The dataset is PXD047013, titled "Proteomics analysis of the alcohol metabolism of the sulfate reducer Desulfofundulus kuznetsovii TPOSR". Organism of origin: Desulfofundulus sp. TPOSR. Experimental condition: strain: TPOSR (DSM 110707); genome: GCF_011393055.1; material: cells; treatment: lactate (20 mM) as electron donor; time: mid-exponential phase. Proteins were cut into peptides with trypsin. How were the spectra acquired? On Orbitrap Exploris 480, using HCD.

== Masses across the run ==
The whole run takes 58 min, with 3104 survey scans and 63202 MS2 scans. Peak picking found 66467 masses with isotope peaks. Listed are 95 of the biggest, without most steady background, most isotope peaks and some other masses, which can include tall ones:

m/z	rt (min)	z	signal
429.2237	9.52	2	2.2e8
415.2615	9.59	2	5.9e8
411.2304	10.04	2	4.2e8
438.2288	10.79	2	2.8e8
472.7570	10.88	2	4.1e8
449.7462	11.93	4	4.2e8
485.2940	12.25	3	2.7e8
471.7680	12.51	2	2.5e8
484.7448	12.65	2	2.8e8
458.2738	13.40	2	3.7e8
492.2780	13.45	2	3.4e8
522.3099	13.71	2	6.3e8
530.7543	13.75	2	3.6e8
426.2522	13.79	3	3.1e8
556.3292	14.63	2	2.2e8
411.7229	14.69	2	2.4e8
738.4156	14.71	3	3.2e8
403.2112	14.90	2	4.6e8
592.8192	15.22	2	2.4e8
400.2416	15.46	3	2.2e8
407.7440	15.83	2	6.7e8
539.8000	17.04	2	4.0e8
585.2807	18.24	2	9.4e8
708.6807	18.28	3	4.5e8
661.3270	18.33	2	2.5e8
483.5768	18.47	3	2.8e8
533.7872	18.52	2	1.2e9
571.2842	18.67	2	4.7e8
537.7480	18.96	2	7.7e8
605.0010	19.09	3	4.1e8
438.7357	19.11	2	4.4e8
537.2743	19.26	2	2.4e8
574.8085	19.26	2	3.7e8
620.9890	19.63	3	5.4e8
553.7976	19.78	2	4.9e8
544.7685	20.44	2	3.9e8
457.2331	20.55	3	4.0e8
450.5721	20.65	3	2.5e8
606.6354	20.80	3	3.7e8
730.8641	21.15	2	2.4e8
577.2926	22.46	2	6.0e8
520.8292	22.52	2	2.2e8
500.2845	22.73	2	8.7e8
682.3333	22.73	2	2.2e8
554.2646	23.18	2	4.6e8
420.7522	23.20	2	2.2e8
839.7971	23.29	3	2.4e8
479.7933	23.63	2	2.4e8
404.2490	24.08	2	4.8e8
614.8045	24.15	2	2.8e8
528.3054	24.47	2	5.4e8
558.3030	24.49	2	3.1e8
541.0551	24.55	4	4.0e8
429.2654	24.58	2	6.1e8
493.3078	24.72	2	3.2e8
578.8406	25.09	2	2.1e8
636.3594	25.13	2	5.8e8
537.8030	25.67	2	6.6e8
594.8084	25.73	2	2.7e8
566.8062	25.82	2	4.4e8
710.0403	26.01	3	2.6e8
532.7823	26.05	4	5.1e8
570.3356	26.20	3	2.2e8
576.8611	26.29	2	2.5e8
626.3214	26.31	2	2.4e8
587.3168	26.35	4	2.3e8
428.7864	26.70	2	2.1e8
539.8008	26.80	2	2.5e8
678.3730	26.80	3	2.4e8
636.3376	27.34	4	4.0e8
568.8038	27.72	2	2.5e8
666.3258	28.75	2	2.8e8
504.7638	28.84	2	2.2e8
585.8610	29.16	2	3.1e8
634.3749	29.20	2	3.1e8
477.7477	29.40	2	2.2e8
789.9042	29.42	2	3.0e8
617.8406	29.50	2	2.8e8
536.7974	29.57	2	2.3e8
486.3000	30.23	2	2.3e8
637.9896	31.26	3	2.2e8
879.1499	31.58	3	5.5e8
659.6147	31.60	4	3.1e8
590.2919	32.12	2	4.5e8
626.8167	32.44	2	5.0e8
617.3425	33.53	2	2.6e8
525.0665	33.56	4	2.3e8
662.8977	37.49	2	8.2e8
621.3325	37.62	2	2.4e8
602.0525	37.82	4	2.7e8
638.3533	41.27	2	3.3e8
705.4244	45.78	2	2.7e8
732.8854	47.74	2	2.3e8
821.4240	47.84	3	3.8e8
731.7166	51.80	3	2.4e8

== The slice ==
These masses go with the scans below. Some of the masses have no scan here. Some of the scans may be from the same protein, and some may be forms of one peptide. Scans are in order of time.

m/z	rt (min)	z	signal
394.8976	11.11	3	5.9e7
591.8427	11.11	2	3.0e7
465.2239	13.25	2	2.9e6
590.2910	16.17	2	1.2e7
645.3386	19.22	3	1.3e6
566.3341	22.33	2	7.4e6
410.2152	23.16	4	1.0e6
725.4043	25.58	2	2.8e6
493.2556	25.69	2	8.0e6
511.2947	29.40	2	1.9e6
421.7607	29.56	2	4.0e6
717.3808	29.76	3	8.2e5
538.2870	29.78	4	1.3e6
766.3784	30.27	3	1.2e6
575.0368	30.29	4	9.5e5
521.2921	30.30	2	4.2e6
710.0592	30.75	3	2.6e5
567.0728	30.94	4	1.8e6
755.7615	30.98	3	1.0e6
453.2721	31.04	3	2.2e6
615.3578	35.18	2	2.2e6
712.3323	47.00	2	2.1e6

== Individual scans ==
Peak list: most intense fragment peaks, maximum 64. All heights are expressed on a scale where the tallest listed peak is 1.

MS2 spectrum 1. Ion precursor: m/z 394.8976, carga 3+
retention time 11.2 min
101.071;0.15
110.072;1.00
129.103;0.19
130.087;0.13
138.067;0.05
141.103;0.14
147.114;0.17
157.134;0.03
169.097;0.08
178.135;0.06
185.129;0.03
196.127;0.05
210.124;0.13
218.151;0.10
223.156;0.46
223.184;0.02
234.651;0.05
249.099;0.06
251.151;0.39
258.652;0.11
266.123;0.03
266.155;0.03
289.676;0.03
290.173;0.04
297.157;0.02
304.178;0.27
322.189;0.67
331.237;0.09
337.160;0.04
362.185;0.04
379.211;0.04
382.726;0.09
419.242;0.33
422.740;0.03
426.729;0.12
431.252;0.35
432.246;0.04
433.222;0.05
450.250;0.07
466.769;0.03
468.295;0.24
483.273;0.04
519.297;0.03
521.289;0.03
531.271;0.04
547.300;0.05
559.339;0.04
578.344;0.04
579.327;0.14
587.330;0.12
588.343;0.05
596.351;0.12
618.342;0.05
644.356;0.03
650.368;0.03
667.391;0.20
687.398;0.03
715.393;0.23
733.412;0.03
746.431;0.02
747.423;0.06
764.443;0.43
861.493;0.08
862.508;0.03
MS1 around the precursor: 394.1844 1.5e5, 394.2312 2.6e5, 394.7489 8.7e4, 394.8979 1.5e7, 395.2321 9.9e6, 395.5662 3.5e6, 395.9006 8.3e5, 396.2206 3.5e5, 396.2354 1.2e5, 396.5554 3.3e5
Top candidate: HIAPPAQHLAK, 0.99
From: 2Fe-2S iron-sulfur cluster binding domain-containing protein (SAMN02745219_03088, A0A1M6L940, Desulfofundulus thermosubterraneus)
What each peak is:
Q immonium	101.071
H immonium	110.072
y1-H2O	129.103
y1-NH3	130.087
int. AP-CO	141.103
y1	147.114
int. IA-CO	157.134
int. AP	169.097
int. IA	185.129
b4++	210.124
y2	218.151
a2	223.156
y4++	234.651
b2	251.151
b5++	258.652
int. QH	266.123
int. PAQ	297.157
b3-H2O	304.178
b3	322.189
y3	331.237
int. AQH	337.160
int. QHL	379.211
y7++	382.726
b4	419.242
y8-NH3++	422.740
b8++	426.729
y8++	431.252
int. AQHL	450.250
y9++	466.769
y4	468.295
b9++	483.273
int. PPAQH	531.271
int. PAQHL	547.300
a6	559.339
y5-NH3	579.327
b6	587.330
y5	596.351
int. PAQHLA	618.342
int. PPAQHL	644.356
y6-NH3	650.368
y6	667.391
a7	687.398
b7	715.393
y7-NH3	747.423
y7	764.443
y8	861.493

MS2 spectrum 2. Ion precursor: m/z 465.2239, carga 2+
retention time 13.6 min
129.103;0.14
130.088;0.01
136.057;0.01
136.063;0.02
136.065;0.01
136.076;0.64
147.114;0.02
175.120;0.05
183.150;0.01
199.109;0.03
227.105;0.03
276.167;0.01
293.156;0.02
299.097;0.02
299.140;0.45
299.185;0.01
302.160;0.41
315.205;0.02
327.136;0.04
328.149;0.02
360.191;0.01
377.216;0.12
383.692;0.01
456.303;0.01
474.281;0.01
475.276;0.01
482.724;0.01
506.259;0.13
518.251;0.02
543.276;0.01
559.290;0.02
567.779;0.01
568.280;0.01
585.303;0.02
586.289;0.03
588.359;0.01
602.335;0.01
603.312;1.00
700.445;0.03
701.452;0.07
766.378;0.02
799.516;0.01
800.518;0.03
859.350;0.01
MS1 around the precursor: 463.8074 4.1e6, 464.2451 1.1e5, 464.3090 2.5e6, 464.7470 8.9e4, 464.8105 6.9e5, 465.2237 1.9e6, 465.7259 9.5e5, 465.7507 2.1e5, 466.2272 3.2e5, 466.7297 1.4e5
Top candidate: YYPETTR, 0.99
From: 2Fe-2S iron-sulfur cluster binding domain-containing protein (SAMN02745219_03088, A0A1M6L940, Desulfofundulus thermosubterraneus)
What each peak is:
Y immonium	136.076
y1	175.120
int. PE-CO	199.109
int. PE	227.105
y2	276.167
y5-H2O++	293.156
a2	299.140
y5++	302.160
b2	327.136
int. PET	328.149
y3-NH3	360.191
y3	377.216
y6++	383.692
y4	506.259
y5-H2O	585.303
y5-NH3	586.289
y5	603.312
y6	766.378

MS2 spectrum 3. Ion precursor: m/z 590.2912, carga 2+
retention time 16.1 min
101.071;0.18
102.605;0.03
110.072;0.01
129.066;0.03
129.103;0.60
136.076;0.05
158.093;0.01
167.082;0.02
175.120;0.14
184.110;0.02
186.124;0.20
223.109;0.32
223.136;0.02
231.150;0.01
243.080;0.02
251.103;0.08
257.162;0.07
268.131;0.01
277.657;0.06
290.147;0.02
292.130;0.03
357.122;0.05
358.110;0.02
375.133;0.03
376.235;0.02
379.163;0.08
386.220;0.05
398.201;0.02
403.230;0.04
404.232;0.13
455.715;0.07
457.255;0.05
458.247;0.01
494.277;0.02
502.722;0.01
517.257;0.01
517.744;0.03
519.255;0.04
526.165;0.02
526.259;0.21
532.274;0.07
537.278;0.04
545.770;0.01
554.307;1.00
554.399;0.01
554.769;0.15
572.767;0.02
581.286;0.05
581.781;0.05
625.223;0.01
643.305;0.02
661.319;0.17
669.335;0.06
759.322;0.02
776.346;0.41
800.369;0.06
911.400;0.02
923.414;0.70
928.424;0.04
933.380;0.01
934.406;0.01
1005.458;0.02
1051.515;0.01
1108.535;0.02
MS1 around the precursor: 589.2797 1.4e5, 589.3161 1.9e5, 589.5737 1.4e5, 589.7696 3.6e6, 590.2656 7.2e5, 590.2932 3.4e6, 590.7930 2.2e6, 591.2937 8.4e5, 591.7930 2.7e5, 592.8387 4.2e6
Top candidate: AGKFDEELDR, 0.99
From: 2Fe-2S iron-sulfur cluster binding domain-containing protein (SAMN02745219_03088, A0A1M6L940, Desulfofundulus thermosubterraneus)
What each peak is:
a2	101.071
b2	129.066
y1-NH3	158.093
y1	175.120
int. GK	186.124
b3	257.162
y2	290.147
a4	376.235
b4-H2O	386.220
y3	403.230
b4	404.232
y8-H2O++	517.257
y8-NH3++	517.744
b5	519.255
y8++	526.259
y4	532.274
y9-H2O++	545.770
y9++	554.769
p-H2O++	581.286
p-NH3++	581.781
y5-H2O	643.305
y5	661.319
y6	776.346
y7	923.414
b9	1005.458
y8	1051.515
y9	1108.535
Likely interfering peptide: SYQMDPPNAR, charge 2, m/z 589.77; its peaks: b2 251.103, b3 379.163, y4 457.255, y5 554.307, y6 669.335, b8 933.380

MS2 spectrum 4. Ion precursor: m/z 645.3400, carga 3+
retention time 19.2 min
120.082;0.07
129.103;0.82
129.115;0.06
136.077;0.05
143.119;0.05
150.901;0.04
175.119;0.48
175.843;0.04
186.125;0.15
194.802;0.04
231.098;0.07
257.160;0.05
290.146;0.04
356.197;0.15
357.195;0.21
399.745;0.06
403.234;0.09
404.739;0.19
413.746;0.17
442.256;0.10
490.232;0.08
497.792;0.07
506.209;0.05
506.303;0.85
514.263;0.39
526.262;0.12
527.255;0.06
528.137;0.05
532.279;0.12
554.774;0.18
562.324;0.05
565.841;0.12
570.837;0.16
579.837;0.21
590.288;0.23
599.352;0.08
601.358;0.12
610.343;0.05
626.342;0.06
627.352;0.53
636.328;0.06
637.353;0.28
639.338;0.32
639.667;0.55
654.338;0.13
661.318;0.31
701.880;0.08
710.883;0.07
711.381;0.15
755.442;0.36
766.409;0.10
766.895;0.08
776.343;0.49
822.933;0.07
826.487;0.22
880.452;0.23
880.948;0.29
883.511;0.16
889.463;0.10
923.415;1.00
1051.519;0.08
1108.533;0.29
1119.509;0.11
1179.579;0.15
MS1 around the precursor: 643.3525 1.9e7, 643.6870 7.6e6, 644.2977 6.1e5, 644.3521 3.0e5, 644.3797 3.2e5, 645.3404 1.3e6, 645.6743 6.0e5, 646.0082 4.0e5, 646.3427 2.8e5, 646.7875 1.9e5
Compared with scan 3, the neutral mass is about 754.43 Da heavier. Shared peaks include that scan's y4, y5, y6, y7, y8, y8++, y9 and y9++. Shifted by that mass: that scan's b2 to 883.511 (b8 here).
Top candidate: RVEEIKAGKFDEELDR, 0.99
From: 2Fe-2S iron-sulfur cluster binding domain-containing protein (SAMN02745219_03088, A0A1M6L940, Desulfofundulus thermosubterraneus)
What each peak is:
F immonium	120.082
a1	129.115
y1	175.119
int. GK	186.125
y2	290.146
y3	403.234
b7-H2O++	404.739
b7++	413.746
b8++	442.256
b9-NH3++	497.792
b9++	506.303
b4	514.263
y8++	526.262
y4	532.279
y9++	554.774
b10-H2O++	570.837
b10++	579.837
y10++	590.288
a5	599.352
b5	627.352
b11++	637.353
p-H2O+++	639.338
p-NH3+++	639.667
y11++	654.338
y5	661.318
b12++	701.880
y12++	710.883
b6	755.442
b13++	766.409
y13-NH3++	766.895
y6	776.343
b14++	822.933
b7	826.487
b15++	880.452
y15-NH3++	880.948
b8	883.511
y15++	889.463
y7	923.415
y8	1051.519
y9	1108.533
y10	1179.579

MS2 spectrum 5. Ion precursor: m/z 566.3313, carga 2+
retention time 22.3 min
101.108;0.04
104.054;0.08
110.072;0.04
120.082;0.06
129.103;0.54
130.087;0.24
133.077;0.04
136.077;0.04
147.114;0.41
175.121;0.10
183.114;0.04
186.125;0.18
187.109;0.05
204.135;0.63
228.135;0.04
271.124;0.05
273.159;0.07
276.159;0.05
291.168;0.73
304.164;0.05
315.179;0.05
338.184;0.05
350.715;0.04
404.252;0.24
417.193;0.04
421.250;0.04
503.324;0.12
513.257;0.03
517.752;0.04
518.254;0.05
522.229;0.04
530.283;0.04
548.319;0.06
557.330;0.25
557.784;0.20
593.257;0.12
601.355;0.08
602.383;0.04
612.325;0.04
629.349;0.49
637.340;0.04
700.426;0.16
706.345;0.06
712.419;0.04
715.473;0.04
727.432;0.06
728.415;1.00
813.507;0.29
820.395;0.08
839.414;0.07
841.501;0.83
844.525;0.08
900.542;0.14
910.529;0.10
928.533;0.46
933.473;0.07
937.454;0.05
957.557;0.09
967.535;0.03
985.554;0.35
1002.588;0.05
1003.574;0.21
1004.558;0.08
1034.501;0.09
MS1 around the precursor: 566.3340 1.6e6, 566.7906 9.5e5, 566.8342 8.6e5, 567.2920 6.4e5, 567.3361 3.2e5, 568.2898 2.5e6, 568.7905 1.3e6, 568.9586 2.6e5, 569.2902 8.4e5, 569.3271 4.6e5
Top candidate: MRELVVLSGK, 0.90
From: MinD superfamily P-loop ATPase, contains an inserted ferredoxin domain (SAMN02745219_02246, A0A1M6I8J5, Desulfofundulus thermosubterraneus)
What each peak is:
K immonium	101.108
M immonium	104.054
y1-H2O	129.103
y1-NH3	130.087
y1	147.114
y2-H2O	186.125
y2-NH3	187.109
y2	204.135
b2-NH3	271.124
y3-H2O	273.159
y3	291.168
b5++	315.179
y4	404.252
b3	417.193
b7++	421.250
y5	503.324
b4-NH3	513.257
b4	530.283
p-H2O++	557.330
a5	601.355
y6	602.383
b5-NH3	612.325
b5	629.349
a6	700.426
y7	715.473
b6	728.415
a7	813.507
b7	841.501
y8	844.525
a8	900.542
b8-H2O	910.529
b8	928.533
a9	957.557
b9-H2O	967.535
b9	985.554

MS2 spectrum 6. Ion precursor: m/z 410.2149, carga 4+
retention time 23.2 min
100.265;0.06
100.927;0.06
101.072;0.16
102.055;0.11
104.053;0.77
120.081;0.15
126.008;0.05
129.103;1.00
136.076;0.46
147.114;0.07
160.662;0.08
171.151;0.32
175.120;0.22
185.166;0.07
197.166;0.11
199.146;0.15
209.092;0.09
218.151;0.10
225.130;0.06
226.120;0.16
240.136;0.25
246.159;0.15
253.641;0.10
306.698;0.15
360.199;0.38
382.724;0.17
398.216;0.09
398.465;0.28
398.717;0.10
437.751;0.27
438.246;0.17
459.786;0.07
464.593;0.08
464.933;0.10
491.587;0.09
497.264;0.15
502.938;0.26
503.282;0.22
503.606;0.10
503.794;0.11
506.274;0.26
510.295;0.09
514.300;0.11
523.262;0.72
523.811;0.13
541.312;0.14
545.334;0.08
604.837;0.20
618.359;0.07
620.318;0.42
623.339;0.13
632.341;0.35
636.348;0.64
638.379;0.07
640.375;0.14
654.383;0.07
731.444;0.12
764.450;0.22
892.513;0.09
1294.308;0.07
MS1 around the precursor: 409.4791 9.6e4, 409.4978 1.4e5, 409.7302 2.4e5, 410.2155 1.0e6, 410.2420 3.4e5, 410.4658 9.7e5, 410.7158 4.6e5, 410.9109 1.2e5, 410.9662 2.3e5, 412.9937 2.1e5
Top candidate: MDKEELQKLYNAR, 0.99
From: 2Fe-2S iron-sulfur cluster binding domain-containing protein (SAMN02745219_03088, A0A1M6L940, Desulfofundulus thermosubterraneus)
What each peak is:
Q immonium	101.072
E immonium	102.055
M immonium	104.053
Y immonium	136.076
y1	175.120
y2	246.159
y3	360.199
y6++	382.724
y7-NH3++	438.246
y11+++	464.593
y12+++	502.938
y4	523.262
y10-H2O++	623.339
y10++	632.341
y5	636.348
y6	764.450
y7	892.513

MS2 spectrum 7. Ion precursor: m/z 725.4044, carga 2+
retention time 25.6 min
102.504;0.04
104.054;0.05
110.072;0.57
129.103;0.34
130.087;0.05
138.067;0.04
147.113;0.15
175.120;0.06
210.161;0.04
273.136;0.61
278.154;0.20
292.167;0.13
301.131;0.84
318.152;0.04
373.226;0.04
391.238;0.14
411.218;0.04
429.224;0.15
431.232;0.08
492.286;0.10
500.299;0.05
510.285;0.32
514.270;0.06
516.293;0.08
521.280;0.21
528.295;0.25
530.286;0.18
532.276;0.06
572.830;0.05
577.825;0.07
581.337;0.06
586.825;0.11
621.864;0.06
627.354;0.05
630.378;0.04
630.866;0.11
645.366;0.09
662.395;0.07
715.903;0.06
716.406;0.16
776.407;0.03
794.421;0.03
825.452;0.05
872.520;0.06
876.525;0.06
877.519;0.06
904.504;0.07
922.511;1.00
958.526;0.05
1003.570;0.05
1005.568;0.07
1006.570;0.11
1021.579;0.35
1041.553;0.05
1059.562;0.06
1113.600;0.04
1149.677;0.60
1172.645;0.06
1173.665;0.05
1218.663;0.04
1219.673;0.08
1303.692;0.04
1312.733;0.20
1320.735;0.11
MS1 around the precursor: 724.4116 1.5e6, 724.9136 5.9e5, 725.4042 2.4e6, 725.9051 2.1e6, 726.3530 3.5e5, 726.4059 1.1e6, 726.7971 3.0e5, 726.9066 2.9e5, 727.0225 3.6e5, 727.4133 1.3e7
Top candidate: HYKVPYGLTIMK, 0.99
From: 2Fe-2S iron-sulfur cluster binding domain-containing protein (SAMN02745219_03088, A0A1M6L940, Desulfofundulus thermosubterraneus)
What each peak is:
M immonium	104.054
H immonium	110.072
y1-H2O	129.103
y1-NH3	130.087
y1	147.113
a2	273.136
y2	278.154
int. YK	292.167
b2	301.131
y3-H2O	373.226
y3	391.238
b3-H2O	411.218
b3	429.224
int. PYGL	431.232
y4	492.286
a4	500.299
b4-H2O	510.285
b9-H2O++	521.280
b4	528.295
b9++	530.286
int. PYGLT	532.276
b10-H2O++	577.825
b10++	586.825
y6-NH3	645.366
y6	662.395
y7	825.452
y8-H2O	904.504
y8	922.511
b8	958.526
y9-H2O	1003.570
y9	1021.579
b9-H2O	1041.553
b9	1059.562
y10	1149.677
b10	1172.645
b11	1303.692
y11	1312.733

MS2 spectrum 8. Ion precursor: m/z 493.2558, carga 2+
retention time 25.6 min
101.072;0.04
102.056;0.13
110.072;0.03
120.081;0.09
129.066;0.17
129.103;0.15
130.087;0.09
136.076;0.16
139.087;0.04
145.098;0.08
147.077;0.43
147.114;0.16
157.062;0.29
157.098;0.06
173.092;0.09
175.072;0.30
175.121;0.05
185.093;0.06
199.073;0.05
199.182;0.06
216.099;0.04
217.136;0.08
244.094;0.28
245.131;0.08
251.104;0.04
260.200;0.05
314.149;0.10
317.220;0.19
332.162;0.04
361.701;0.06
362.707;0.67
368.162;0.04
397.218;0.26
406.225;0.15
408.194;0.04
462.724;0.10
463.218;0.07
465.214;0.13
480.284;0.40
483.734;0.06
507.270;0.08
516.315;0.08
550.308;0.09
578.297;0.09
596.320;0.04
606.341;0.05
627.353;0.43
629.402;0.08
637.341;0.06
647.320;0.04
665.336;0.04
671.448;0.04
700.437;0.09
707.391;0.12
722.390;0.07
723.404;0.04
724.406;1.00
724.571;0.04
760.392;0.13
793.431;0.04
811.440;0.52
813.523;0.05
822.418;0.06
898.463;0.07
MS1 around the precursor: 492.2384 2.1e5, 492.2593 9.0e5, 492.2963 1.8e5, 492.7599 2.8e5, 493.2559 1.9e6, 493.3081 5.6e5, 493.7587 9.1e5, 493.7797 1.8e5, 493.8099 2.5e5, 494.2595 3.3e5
Top candidate: SSSPFYGLK, 0.99
From: MinD superfamily P-loop ATPase, contains an inserted ferredoxin domain (SAMN02745219_02246, A0A1M6I8J5, Desulfofundulus thermosubterraneus)
What each peak is:
F immonium	120.081
y1-H2O	129.103
y1-NH3	130.087
Y immonium	136.076
a2	147.077
y1	147.114
b2-H2O	157.062
int. SP-CO	157.098
b2	175.072
int. SP	185.093
int. PF-CO	217.136
b3-H2O	244.094
int. PF	245.131
y2	260.200
y3	317.220
int. SPF	332.162
y6++	362.707
int. FYG	368.162
y7-H2O++	397.218
y7++	406.225
int. PFY	408.194
int. PFYG	465.214
y4	480.284
int. PFYGL	578.297
y5	627.353
y6	724.406
y7-H2O	793.431
y7	811.440
y8	898.463
Likely interfering peptide: TALALGLAQK, charge 2, m/z 493.31; its peaks: b2 173.092, y5 516.315, y6 629.402, y7 700.437, y8 813.523

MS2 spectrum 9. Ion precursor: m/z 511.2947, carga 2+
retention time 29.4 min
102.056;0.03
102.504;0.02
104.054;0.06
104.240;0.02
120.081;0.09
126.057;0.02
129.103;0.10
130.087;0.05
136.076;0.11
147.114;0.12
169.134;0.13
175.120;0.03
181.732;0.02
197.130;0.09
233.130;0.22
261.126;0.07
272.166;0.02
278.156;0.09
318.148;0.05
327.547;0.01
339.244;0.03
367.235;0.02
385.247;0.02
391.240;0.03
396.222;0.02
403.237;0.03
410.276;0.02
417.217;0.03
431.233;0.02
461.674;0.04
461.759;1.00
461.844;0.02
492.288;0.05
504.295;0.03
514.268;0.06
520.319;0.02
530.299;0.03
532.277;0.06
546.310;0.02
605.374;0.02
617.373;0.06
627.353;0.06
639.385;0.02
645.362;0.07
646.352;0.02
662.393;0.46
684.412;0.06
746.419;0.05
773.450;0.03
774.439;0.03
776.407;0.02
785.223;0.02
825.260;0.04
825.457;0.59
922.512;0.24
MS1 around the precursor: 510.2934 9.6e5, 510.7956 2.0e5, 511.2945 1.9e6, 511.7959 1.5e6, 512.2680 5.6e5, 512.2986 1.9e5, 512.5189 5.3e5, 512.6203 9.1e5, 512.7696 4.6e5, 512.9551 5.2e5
Compared with scan 7, the neutral mass is about 428.22 Da lighter. The peaks in common include scan 7's y1, y2, y3, y4, y6, y7 and y8. Shifted by that mass: scan 7's b8 to 530.299 (b5 here).
Top candidate: VPYGLTIMK, 0.99
From: 2Fe-2S iron-sulfur cluster binding domain-containing protein (SAMN02745219_03088, A0A1M6L940, Desulfofundulus thermosubterraneus)
What each peak is:
M immonium	104.054
y1-H2O	129.103
y1-NH3	130.087
Y immonium	136.076
y1	147.114
a2	169.134
b2	197.130
y2-NH3	261.126
y2	278.156
int. PYG	318.148
int. GLTI	385.247
y3	391.240
b4	417.217
int. PYGL	431.233
y8++	461.759
y4	492.288
b5	530.299
int. PYGLT	532.277
y5	605.374
y6-NH3	645.362
y6	662.393
y7	825.457
y8	922.512

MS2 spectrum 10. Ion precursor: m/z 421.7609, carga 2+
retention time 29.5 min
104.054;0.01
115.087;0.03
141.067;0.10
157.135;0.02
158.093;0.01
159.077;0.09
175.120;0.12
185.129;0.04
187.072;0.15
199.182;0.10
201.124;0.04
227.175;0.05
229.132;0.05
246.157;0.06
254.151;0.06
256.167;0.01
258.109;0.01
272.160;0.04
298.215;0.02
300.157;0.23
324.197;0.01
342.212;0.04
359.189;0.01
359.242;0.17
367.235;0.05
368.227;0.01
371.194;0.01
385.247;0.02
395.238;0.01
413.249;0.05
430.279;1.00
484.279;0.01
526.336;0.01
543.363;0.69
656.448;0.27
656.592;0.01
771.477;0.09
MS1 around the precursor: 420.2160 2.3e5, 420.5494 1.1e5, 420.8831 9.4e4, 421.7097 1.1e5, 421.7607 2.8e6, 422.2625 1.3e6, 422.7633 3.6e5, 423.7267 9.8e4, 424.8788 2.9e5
Top candidate: ADLLALAR, 0.99
From: Cyclic dehypoxanthine futalosine synthase (mqnC, A0A1M6J5X2, Desulfofundulus thermosubterraneus)
What each peak is:
int. LA-CO	157.135
y1-NH3	158.093
a2	159.077
y1	175.120
int. LA	185.129
b2	187.072
int. LL-CO	199.182
int. LL	227.175
y2-NH3	229.132
y2	246.157
int. ALA	256.167
a3	272.160
int. LLA	298.215
b3	300.157
y3-NH3	342.212
y3	359.242
p-NH3++	413.249
y4	430.279
b5	484.279
y5-NH3	526.336
y5	543.363
y6	656.448
y7	771.477

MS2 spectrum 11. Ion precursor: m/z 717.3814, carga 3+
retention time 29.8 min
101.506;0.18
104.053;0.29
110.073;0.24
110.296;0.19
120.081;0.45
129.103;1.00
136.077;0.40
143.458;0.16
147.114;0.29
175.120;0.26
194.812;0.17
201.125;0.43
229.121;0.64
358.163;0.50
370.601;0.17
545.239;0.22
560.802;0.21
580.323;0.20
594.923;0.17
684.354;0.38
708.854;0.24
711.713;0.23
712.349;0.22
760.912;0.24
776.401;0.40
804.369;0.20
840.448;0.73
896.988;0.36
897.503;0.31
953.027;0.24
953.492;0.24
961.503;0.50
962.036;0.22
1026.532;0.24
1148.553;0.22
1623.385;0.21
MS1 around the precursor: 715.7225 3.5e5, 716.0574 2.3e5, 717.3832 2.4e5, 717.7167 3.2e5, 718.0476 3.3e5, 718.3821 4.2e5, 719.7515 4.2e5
Top candidate: VEEIKAGKFDEELDRLMK, 0.90
From: 2Fe-2S iron-sulfur cluster binding domain-containing protein (SAMN02745219_03088, A0A1M6L940, Desulfofundulus thermosubterraneus)
What each peak is:
M immonium	104.053
F immonium	120.081
y1-H2O	129.103
y1	147.114
a2	201.125
b2	229.121
b3	358.163
y17+++	684.354
p-NH3+++	711.713
y13++	776.401
y14++	840.448
y15++	896.988
y16++	961.503

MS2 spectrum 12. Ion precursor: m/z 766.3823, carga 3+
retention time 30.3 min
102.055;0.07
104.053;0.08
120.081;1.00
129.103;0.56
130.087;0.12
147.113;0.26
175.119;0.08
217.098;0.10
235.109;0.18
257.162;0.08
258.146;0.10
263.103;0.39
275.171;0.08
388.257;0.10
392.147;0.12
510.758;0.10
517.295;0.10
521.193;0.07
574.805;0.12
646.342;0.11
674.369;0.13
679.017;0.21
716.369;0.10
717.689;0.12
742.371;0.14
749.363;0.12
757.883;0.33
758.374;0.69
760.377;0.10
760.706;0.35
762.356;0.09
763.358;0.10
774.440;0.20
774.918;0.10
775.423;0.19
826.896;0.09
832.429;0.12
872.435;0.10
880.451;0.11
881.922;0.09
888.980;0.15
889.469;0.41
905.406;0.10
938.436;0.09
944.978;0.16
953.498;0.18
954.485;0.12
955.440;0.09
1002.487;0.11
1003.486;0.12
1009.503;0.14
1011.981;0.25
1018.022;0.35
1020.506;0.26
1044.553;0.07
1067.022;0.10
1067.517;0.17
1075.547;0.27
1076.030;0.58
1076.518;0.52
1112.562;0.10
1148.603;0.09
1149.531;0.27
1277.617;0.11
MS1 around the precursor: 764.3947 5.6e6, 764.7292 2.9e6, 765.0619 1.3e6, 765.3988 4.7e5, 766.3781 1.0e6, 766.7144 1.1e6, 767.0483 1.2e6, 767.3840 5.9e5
Top candidate: FDEELDRLMKMDKEELQK, 0.99
From: 2Fe-2S iron-sulfur cluster binding domain-containing protein (SAMN02745219_03088, A0A1M6L940, Desulfofundulus thermosubterraneus)
What each peak is:
E immonium	102.055
M immonium	104.053
F immonium	120.081
y1-H2O	129.103
y1-NH3	130.087
y1	147.113
a2	235.109
y2-H2O	257.162
y2-NH3	258.146
b2	263.103
y2	275.171
y3	388.257
b3	392.147
y8++	510.758
y4	517.295
b4	521.193
y9++	574.805
y5	646.342
y16+++	679.017
p-H2O+++	760.377
p-NH3+++	760.706
b12++	762.356
y6	774.440
y12++	774.918
y13++	832.429
y7-NH3	872.435
y14-NH3++	880.451
b14-H2O++	881.922
y14++	888.980
y7	889.469
b7	905.406
y15-NH3++	944.978
y15++	953.498
b15++	955.440
y8-H2O	1002.487
y8-NH3	1003.486
y16-NH3++	1009.503
b16++	1011.981
y16++	1018.022
y8	1020.506
b17-H2O++	1067.022
b17-H2O++ 13C	1067.517
y17++	1075.547
y9	1148.603
b9	1149.531
b10	1277.617

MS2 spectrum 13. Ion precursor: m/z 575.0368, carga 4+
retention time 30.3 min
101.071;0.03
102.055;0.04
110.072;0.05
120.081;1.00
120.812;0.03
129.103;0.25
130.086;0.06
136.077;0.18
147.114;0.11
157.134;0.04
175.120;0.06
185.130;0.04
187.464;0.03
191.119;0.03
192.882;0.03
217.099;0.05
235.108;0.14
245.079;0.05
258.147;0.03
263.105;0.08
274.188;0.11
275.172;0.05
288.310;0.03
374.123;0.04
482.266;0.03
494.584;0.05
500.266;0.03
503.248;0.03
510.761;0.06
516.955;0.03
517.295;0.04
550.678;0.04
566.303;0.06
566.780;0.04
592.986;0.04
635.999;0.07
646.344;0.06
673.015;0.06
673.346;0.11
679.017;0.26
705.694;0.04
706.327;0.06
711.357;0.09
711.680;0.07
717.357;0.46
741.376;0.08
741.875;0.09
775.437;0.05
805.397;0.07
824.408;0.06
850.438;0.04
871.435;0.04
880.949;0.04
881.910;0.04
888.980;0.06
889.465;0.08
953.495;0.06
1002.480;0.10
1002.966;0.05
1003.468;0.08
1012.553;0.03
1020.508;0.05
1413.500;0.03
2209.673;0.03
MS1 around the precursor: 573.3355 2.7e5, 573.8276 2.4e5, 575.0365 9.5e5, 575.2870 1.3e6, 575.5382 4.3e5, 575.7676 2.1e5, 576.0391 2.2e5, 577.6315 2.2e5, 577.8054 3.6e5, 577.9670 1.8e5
The same neutral mass as scan 12, in a different charge state and at about the same time. Shared peaks include that scan's y4, y5, y7, y8, y8++, y14++, y15++ and y16+++.
Top candidate: FDEELDRLMKMDKEELQK, 0.99
From: 2Fe-2S iron-sulfur cluster binding domain-containing protein (SAMN02745219_03088, A0A1M6L940, Desulfofundulus thermosubterraneus)
What each peak is:
Q immonium	101.071
E immonium	102.055
F immonium	120.081
y1-H2O	129.103
y1-NH3	130.086
y1	147.114
a2	235.108
int. DE	245.079
y2-NH3	258.147
b2	263.105
y2	275.172
int. DEE	374.123
y4-NH3	500.266
y8++	510.761
y12+++	516.955
y4	517.295
y14+++	592.986
y15+++	635.999
y5	646.344
y16+++	679.017
y17+++	717.357
b14-H2O++	881.910
y14++	888.980
y7	889.465
y15++	953.495
b16-H2O++	1002.966
y8-NH3	1003.468
y8	1020.508

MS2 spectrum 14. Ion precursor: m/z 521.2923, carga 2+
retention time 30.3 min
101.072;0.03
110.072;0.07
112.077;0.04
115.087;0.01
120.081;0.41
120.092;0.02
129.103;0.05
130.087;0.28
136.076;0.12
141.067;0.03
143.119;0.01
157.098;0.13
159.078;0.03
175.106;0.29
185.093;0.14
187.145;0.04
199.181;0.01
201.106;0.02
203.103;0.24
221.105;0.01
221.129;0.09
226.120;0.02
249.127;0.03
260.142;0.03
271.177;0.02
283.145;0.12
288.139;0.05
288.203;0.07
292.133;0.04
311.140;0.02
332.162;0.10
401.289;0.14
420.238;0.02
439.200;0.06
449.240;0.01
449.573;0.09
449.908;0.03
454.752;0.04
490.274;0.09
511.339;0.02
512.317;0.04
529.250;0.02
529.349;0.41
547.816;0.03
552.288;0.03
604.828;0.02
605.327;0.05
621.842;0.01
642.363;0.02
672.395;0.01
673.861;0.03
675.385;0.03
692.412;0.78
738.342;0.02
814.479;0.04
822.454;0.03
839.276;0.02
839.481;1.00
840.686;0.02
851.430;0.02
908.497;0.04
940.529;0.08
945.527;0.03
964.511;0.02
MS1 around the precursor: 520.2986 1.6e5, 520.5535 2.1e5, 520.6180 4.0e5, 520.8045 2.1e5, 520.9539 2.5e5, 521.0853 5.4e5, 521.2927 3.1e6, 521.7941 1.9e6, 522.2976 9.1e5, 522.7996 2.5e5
Top candidate: TTFYQIIR, 0.99
From: Cyclic dehypoxanthine futalosine synthase (mqnC, A0A1M6J5X2, Desulfofundulus thermosubterraneus)
What each peak is:
Q immonium	101.072
F immonium	120.081
Y immonium	136.076
a2	175.106
b2-H2O	185.093
b2	203.103
int. TF-CO	221.129
int. TF	249.127
y2-NH3	271.177
int. FY-CO	283.145
y2	288.203
int. YQ	292.133
int. FY	311.140
b3-H2O	332.162
y3	401.289
int. FYQ	439.200
y4-H2O	511.339
y4-NH3	512.317
y4	529.349
int. FYQI	552.288
y5-NH3	675.385
y5	692.412
y6-NH3	822.454
y6	839.481
y7	940.529

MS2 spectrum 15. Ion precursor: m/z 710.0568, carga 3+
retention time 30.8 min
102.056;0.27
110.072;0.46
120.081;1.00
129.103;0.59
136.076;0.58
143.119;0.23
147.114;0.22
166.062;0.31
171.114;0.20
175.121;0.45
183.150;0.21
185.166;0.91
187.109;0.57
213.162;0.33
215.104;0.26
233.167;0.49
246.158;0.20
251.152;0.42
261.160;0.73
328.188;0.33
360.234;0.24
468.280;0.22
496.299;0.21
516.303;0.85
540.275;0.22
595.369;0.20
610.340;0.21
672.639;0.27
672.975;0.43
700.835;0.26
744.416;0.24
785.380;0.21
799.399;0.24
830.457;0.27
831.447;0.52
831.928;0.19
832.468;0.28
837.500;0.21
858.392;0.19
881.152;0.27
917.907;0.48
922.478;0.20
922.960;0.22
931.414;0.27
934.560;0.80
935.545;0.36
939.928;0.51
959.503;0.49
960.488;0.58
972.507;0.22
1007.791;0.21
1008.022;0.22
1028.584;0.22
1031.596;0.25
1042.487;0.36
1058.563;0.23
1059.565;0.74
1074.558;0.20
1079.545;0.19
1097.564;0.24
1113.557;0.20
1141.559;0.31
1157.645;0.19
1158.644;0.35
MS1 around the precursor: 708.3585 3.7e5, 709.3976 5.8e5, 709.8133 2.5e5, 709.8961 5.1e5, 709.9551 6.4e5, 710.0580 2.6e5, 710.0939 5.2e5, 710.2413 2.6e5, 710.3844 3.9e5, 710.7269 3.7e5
Top candidate: FQIHIHSFSPPEIVHIAR, 0.90
From: Cyclic dehypoxanthine futalosine synthase (mqnC, A0A1M6J5X2, Desulfofundulus thermosubterraneus)
What each peak is:
E immonium	102.056
H immonium	110.072
F immonium	120.081
y1	175.121
y2	246.158
y4	496.299
y9++	516.303
b9-H2O++	540.275
y5	595.369
y7	837.500
y8	934.560
y9	1031.596
b9-H2O	1079.545
b9	1097.564

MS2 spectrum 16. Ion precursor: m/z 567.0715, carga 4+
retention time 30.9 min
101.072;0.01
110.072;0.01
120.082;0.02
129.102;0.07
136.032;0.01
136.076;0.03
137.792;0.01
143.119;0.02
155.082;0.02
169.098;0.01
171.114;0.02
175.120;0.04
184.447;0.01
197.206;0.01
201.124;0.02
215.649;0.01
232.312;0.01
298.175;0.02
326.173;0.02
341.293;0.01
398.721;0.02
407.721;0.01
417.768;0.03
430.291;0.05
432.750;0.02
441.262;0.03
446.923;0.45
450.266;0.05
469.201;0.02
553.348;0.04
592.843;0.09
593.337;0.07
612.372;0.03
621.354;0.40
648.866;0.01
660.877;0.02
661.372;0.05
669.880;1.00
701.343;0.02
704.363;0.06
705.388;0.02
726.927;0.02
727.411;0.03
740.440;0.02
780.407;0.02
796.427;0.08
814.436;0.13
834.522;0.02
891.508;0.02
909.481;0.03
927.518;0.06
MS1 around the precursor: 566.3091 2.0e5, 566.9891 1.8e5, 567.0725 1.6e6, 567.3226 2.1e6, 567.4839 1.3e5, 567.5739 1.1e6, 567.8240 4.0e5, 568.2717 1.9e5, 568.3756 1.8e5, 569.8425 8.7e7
Top candidate: LKEAGLDSLPGGGAEILVDRVR, 0.90
From: Cyclic dehypoxanthine futalosine synthase (mqnC, A0A1M6J5X2, Desulfofundulus thermosubterraneus)
What each peak is:
int. GL-CO	143.119
int. PG	155.082
int. GL	171.114
y1	175.120
int. SL	201.124
y3++	215.649
b6-NH3++	298.175
b8++	407.721
y3	430.291
y13+++	446.923
y11++	592.843
b6	612.372
y12++	621.354
y13-H2O++	660.877
y13-NH3++	661.372
y13++	669.880
y6-NH3	740.440
b8-H2O	796.427
b8	814.436
b9	927.518

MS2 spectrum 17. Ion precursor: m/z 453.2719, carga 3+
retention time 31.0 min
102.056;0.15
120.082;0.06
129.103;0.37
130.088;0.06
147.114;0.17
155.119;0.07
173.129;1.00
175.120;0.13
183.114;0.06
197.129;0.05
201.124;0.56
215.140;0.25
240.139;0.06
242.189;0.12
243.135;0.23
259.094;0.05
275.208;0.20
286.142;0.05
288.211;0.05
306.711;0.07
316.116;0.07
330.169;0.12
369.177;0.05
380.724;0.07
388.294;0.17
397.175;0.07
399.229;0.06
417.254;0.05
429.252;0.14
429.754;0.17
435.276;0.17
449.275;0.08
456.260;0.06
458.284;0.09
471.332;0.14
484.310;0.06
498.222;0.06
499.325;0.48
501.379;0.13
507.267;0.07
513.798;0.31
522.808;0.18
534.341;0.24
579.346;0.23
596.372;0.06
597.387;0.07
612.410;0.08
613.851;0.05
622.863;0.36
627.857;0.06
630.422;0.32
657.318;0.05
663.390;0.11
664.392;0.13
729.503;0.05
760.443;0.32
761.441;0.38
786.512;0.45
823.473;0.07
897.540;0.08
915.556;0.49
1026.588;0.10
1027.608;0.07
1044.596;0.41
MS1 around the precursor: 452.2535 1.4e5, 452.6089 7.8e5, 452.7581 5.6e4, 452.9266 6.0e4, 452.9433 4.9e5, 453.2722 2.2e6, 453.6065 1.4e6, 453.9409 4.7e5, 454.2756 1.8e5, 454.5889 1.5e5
Top candidate: LSLEEGVEILKK, 0.99
From: Cyclic dehypoxanthine futalosine synthase (mqnC, A0A1M6J5X2, Desulfofundulus thermosubterraneus)
What each peak is:
E immonium	102.056
y1-H2O	129.103
y1-NH3	130.088
y1	147.114
a2	173.129
b2-H2O	183.114
b2	201.124
int. LE-CO	215.140
int. LE	243.135
int. EE	259.094
y2	275.208
int. EGV	286.142
y5-H2O++	306.711
int. EEG	316.116
int. SLE	330.169
y3	388.294
int. GVEI	399.229
y8-H2O++	449.275
y8++	458.284
y4	501.379
y9-H2O++	513.798
y9++	522.808
y10++	579.346
y5-H2O	612.410
y11-H2O++	613.851
y11++	622.863
y5	630.422
y7	786.512
y8-H2O	897.540
y8	915.556
y9-H2O	1026.588
y9	1044.596
Likely interfering peptide: KLSGLPPEVFLR, charge 3, m/z 452.61; its peaks: y1 175.120, b2 242.189, y3 435.276, b5 499.325, y4 534.341, y5 663.390, y6 760.443

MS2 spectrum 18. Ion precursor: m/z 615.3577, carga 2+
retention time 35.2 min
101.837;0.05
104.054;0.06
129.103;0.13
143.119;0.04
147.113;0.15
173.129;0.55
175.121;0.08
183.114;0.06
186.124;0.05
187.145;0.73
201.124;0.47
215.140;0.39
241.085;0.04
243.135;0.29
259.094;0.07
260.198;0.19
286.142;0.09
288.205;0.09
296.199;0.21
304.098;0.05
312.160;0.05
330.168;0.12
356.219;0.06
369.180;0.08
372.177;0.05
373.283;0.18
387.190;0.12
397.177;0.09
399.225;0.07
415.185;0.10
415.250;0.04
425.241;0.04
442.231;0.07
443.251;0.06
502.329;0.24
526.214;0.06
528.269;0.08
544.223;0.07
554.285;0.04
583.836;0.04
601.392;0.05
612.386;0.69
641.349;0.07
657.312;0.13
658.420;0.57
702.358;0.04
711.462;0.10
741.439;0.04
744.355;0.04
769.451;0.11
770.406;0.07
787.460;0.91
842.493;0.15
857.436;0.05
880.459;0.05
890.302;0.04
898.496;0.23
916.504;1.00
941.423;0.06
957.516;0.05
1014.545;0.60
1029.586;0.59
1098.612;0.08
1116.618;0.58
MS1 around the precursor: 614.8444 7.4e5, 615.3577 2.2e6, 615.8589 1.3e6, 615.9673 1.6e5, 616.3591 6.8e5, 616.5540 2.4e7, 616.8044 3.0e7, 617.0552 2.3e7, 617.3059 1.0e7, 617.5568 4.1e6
Relative to scan 17, the neutral mass is about 128.09 Da lighter. Recurring here: that scan's b2 and y1. Shifted by that mass: scan 17's y3 to 260.198 (y2 here), y4 to 373.283 (y3 here), y5 to 502.329 (y4 here), y7 to 658.420 (y6 here), y8 to 787.460 (y7 here).
Top candidate: LSLEEGVEILK, 0.99
From: Cyclic dehypoxanthine futalosine synthase (mqnC, A0A1M6J5X2, Desulfofundulus thermosubterraneus)
What each peak is:
y1-H2O	129.103
y1	147.113
a2	173.129
b2-H2O	183.114
b2	201.124
int. EE-H2O	241.085
int. LE	243.135
int. EE	259.094
y2	260.198
int. EGV	286.142
b3-H2O	296.199
int. SLE	330.168
int. EIL	356.219
int. LEE	372.177
y3	373.283
int. GVEI	399.225
int. EEGV	415.185
b4-H2O	425.241
b4	443.251
y4	502.329
b5-H2O	554.285
y5	601.392
y6	658.420
y7-H2O	769.451
y7	787.460
b8	857.436
y8-H2O	898.496
y8	916.504
y9	1029.586
y10-H2O	1098.612
y10	1116.618
Likely interfering peptide: TLGDMVPILNR, charge 2, m/z 614.84; its peaks: y1 175.121, b2 215.140, b4 387.190, y5 612.386, y7 842.493, y9 1014.545

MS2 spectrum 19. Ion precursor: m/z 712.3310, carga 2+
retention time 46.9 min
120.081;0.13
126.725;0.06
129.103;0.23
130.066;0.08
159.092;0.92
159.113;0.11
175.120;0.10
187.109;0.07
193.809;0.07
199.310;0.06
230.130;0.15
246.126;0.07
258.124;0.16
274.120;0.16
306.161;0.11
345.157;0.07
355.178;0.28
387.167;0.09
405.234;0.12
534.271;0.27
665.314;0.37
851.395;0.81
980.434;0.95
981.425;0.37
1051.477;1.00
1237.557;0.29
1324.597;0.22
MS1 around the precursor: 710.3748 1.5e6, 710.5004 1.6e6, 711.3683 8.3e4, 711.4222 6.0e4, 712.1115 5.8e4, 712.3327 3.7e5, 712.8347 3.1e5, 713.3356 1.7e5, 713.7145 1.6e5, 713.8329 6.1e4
Top candidate: VSWAEWMEVMR, 0.99
From: Cyclic dehypoxanthine futalosine synthase (mqnC, A0A1M6J5X2, Desulfofundulus thermosubterraneus)
What each peak is:
W immonium	159.092
a2	159.113
y1	175.120
b2	187.109
int. WA-CO	230.130
int. SW-CO	246.126
int. WA	258.124
int. SW	274.120
y2	306.161
int. SWA	345.157
b3-H2O	355.178
int. WAE	387.167
y3	405.234
y4	534.271
y5	665.314
y6	851.395
y7	980.434
y8	1051.477
y9	1237.557
y10	1324.597

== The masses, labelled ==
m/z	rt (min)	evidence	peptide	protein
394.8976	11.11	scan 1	HIAPPAQHLAK	2Fe-2S iron-sulfur cluster binding domain-containing protein (A0A1M6L940)
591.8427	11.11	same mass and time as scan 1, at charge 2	HIAPPAQHLAK	2Fe-2S iron-sulfur cluster binding domain-containing protein (A0A1M6L940)
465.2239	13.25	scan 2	YYPETTR	2Fe-2S iron-sulfur cluster binding domain-containing protein (A0A1M6L940)
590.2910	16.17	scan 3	AGKFDEELDR	2Fe-2S iron-sulfur cluster binding domain-containing protein (A0A1M6L940)
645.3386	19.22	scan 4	RVEEIKAGKFDEELDR	2Fe-2S iron-sulfur cluster binding domain-containing protein (A0A1M6L940)
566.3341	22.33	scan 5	MRELVVLSGK	MinD superfamily P-loop ATPase, contains an inserted ferredoxin domain (A0A1M6I8J5)
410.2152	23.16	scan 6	MDKEELQKLYNAR	2Fe-2S iron-sulfur cluster binding domain-containing protein (A0A1M6L940)
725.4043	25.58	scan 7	HYKVPYGLTIMK	2Fe-2S iron-sulfur cluster binding domain-containing protein (A0A1M6L940)
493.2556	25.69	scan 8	SSSPFYGLK	MinD superfamily P-loop ATPase, contains an inserted ferredoxin domain (A0A1M6I8J5)
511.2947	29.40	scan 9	VPYGLTIMK	2Fe-2S iron-sulfur cluster binding domain-containing protein (A0A1M6L940)
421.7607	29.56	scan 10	ADLLALAR	mqnC
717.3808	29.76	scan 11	VEEIKAGKFDEELDRLMK	2Fe-2S iron-sulfur cluster binding domain-containing protein (A0A1M6L940)
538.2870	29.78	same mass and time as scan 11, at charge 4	VEEIKAGKFDEELDRLMK	2Fe-2S iron-sulfur cluster binding domain-containing protein (A0A1M6L940)
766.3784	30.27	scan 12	FDEELDRLMKMDKEELQK	2Fe-2S iron-sulfur cluster binding domain-containing protein (A0A1M6L940)
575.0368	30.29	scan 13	FDEELDRLMKMDKEELQK	2Fe-2S iron-sulfur cluster binding domain-containing protein (A0A1M6L940)
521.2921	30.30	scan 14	TTFYQIIR	mqnC
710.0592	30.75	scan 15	FQIHIHSFSPPEIVHIAR	mqnC
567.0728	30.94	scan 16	LKEAGLDSLPGGGAEILVDRVR	mqnC
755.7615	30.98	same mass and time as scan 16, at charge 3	LKEAGLDSLPGGGAEILVDRVR	mqnC
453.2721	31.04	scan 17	LSLEEGVEILKK	mqnC
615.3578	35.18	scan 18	LSLEEGVEILK	mqnC
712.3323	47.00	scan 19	VSWAEWMEVMR	mqnC

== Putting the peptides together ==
- Scans 1, 2, 3, 4, 6, 7, 9, 11, 12 and 13: 9 peptides of 2Fe-2S iron-sulfur cluster binding domain-containing protein (SAMN02745219_03088, A0A1M6L940, Desulfofundulus thermosubterraneus). These scans cover residues 16-27, 106-112 and 181-223 of its 227 residues.
- Scans 5 and 8: 2 peptides of MinD superfamily P-loop ATPase, contains an inserted ferredoxin domain (SAMN02745219_02246, A0A1M6I8J5, Desulfofundulus thermosubterraneus). These scans cover residues 1-10 and 51-59 of its 288 residues.
- Scans 10, 14, 15, 16, 17, 18 and 19: 7 peptides of Cyclic dehypoxanthine futalosine synthase (mqnC, A0A1M6J5X2, Desulfofundulus thermosubterraneus). These scans cover residues 13-32, 128-145, 158-179, 187-197 and 342-349 of its 351 residues.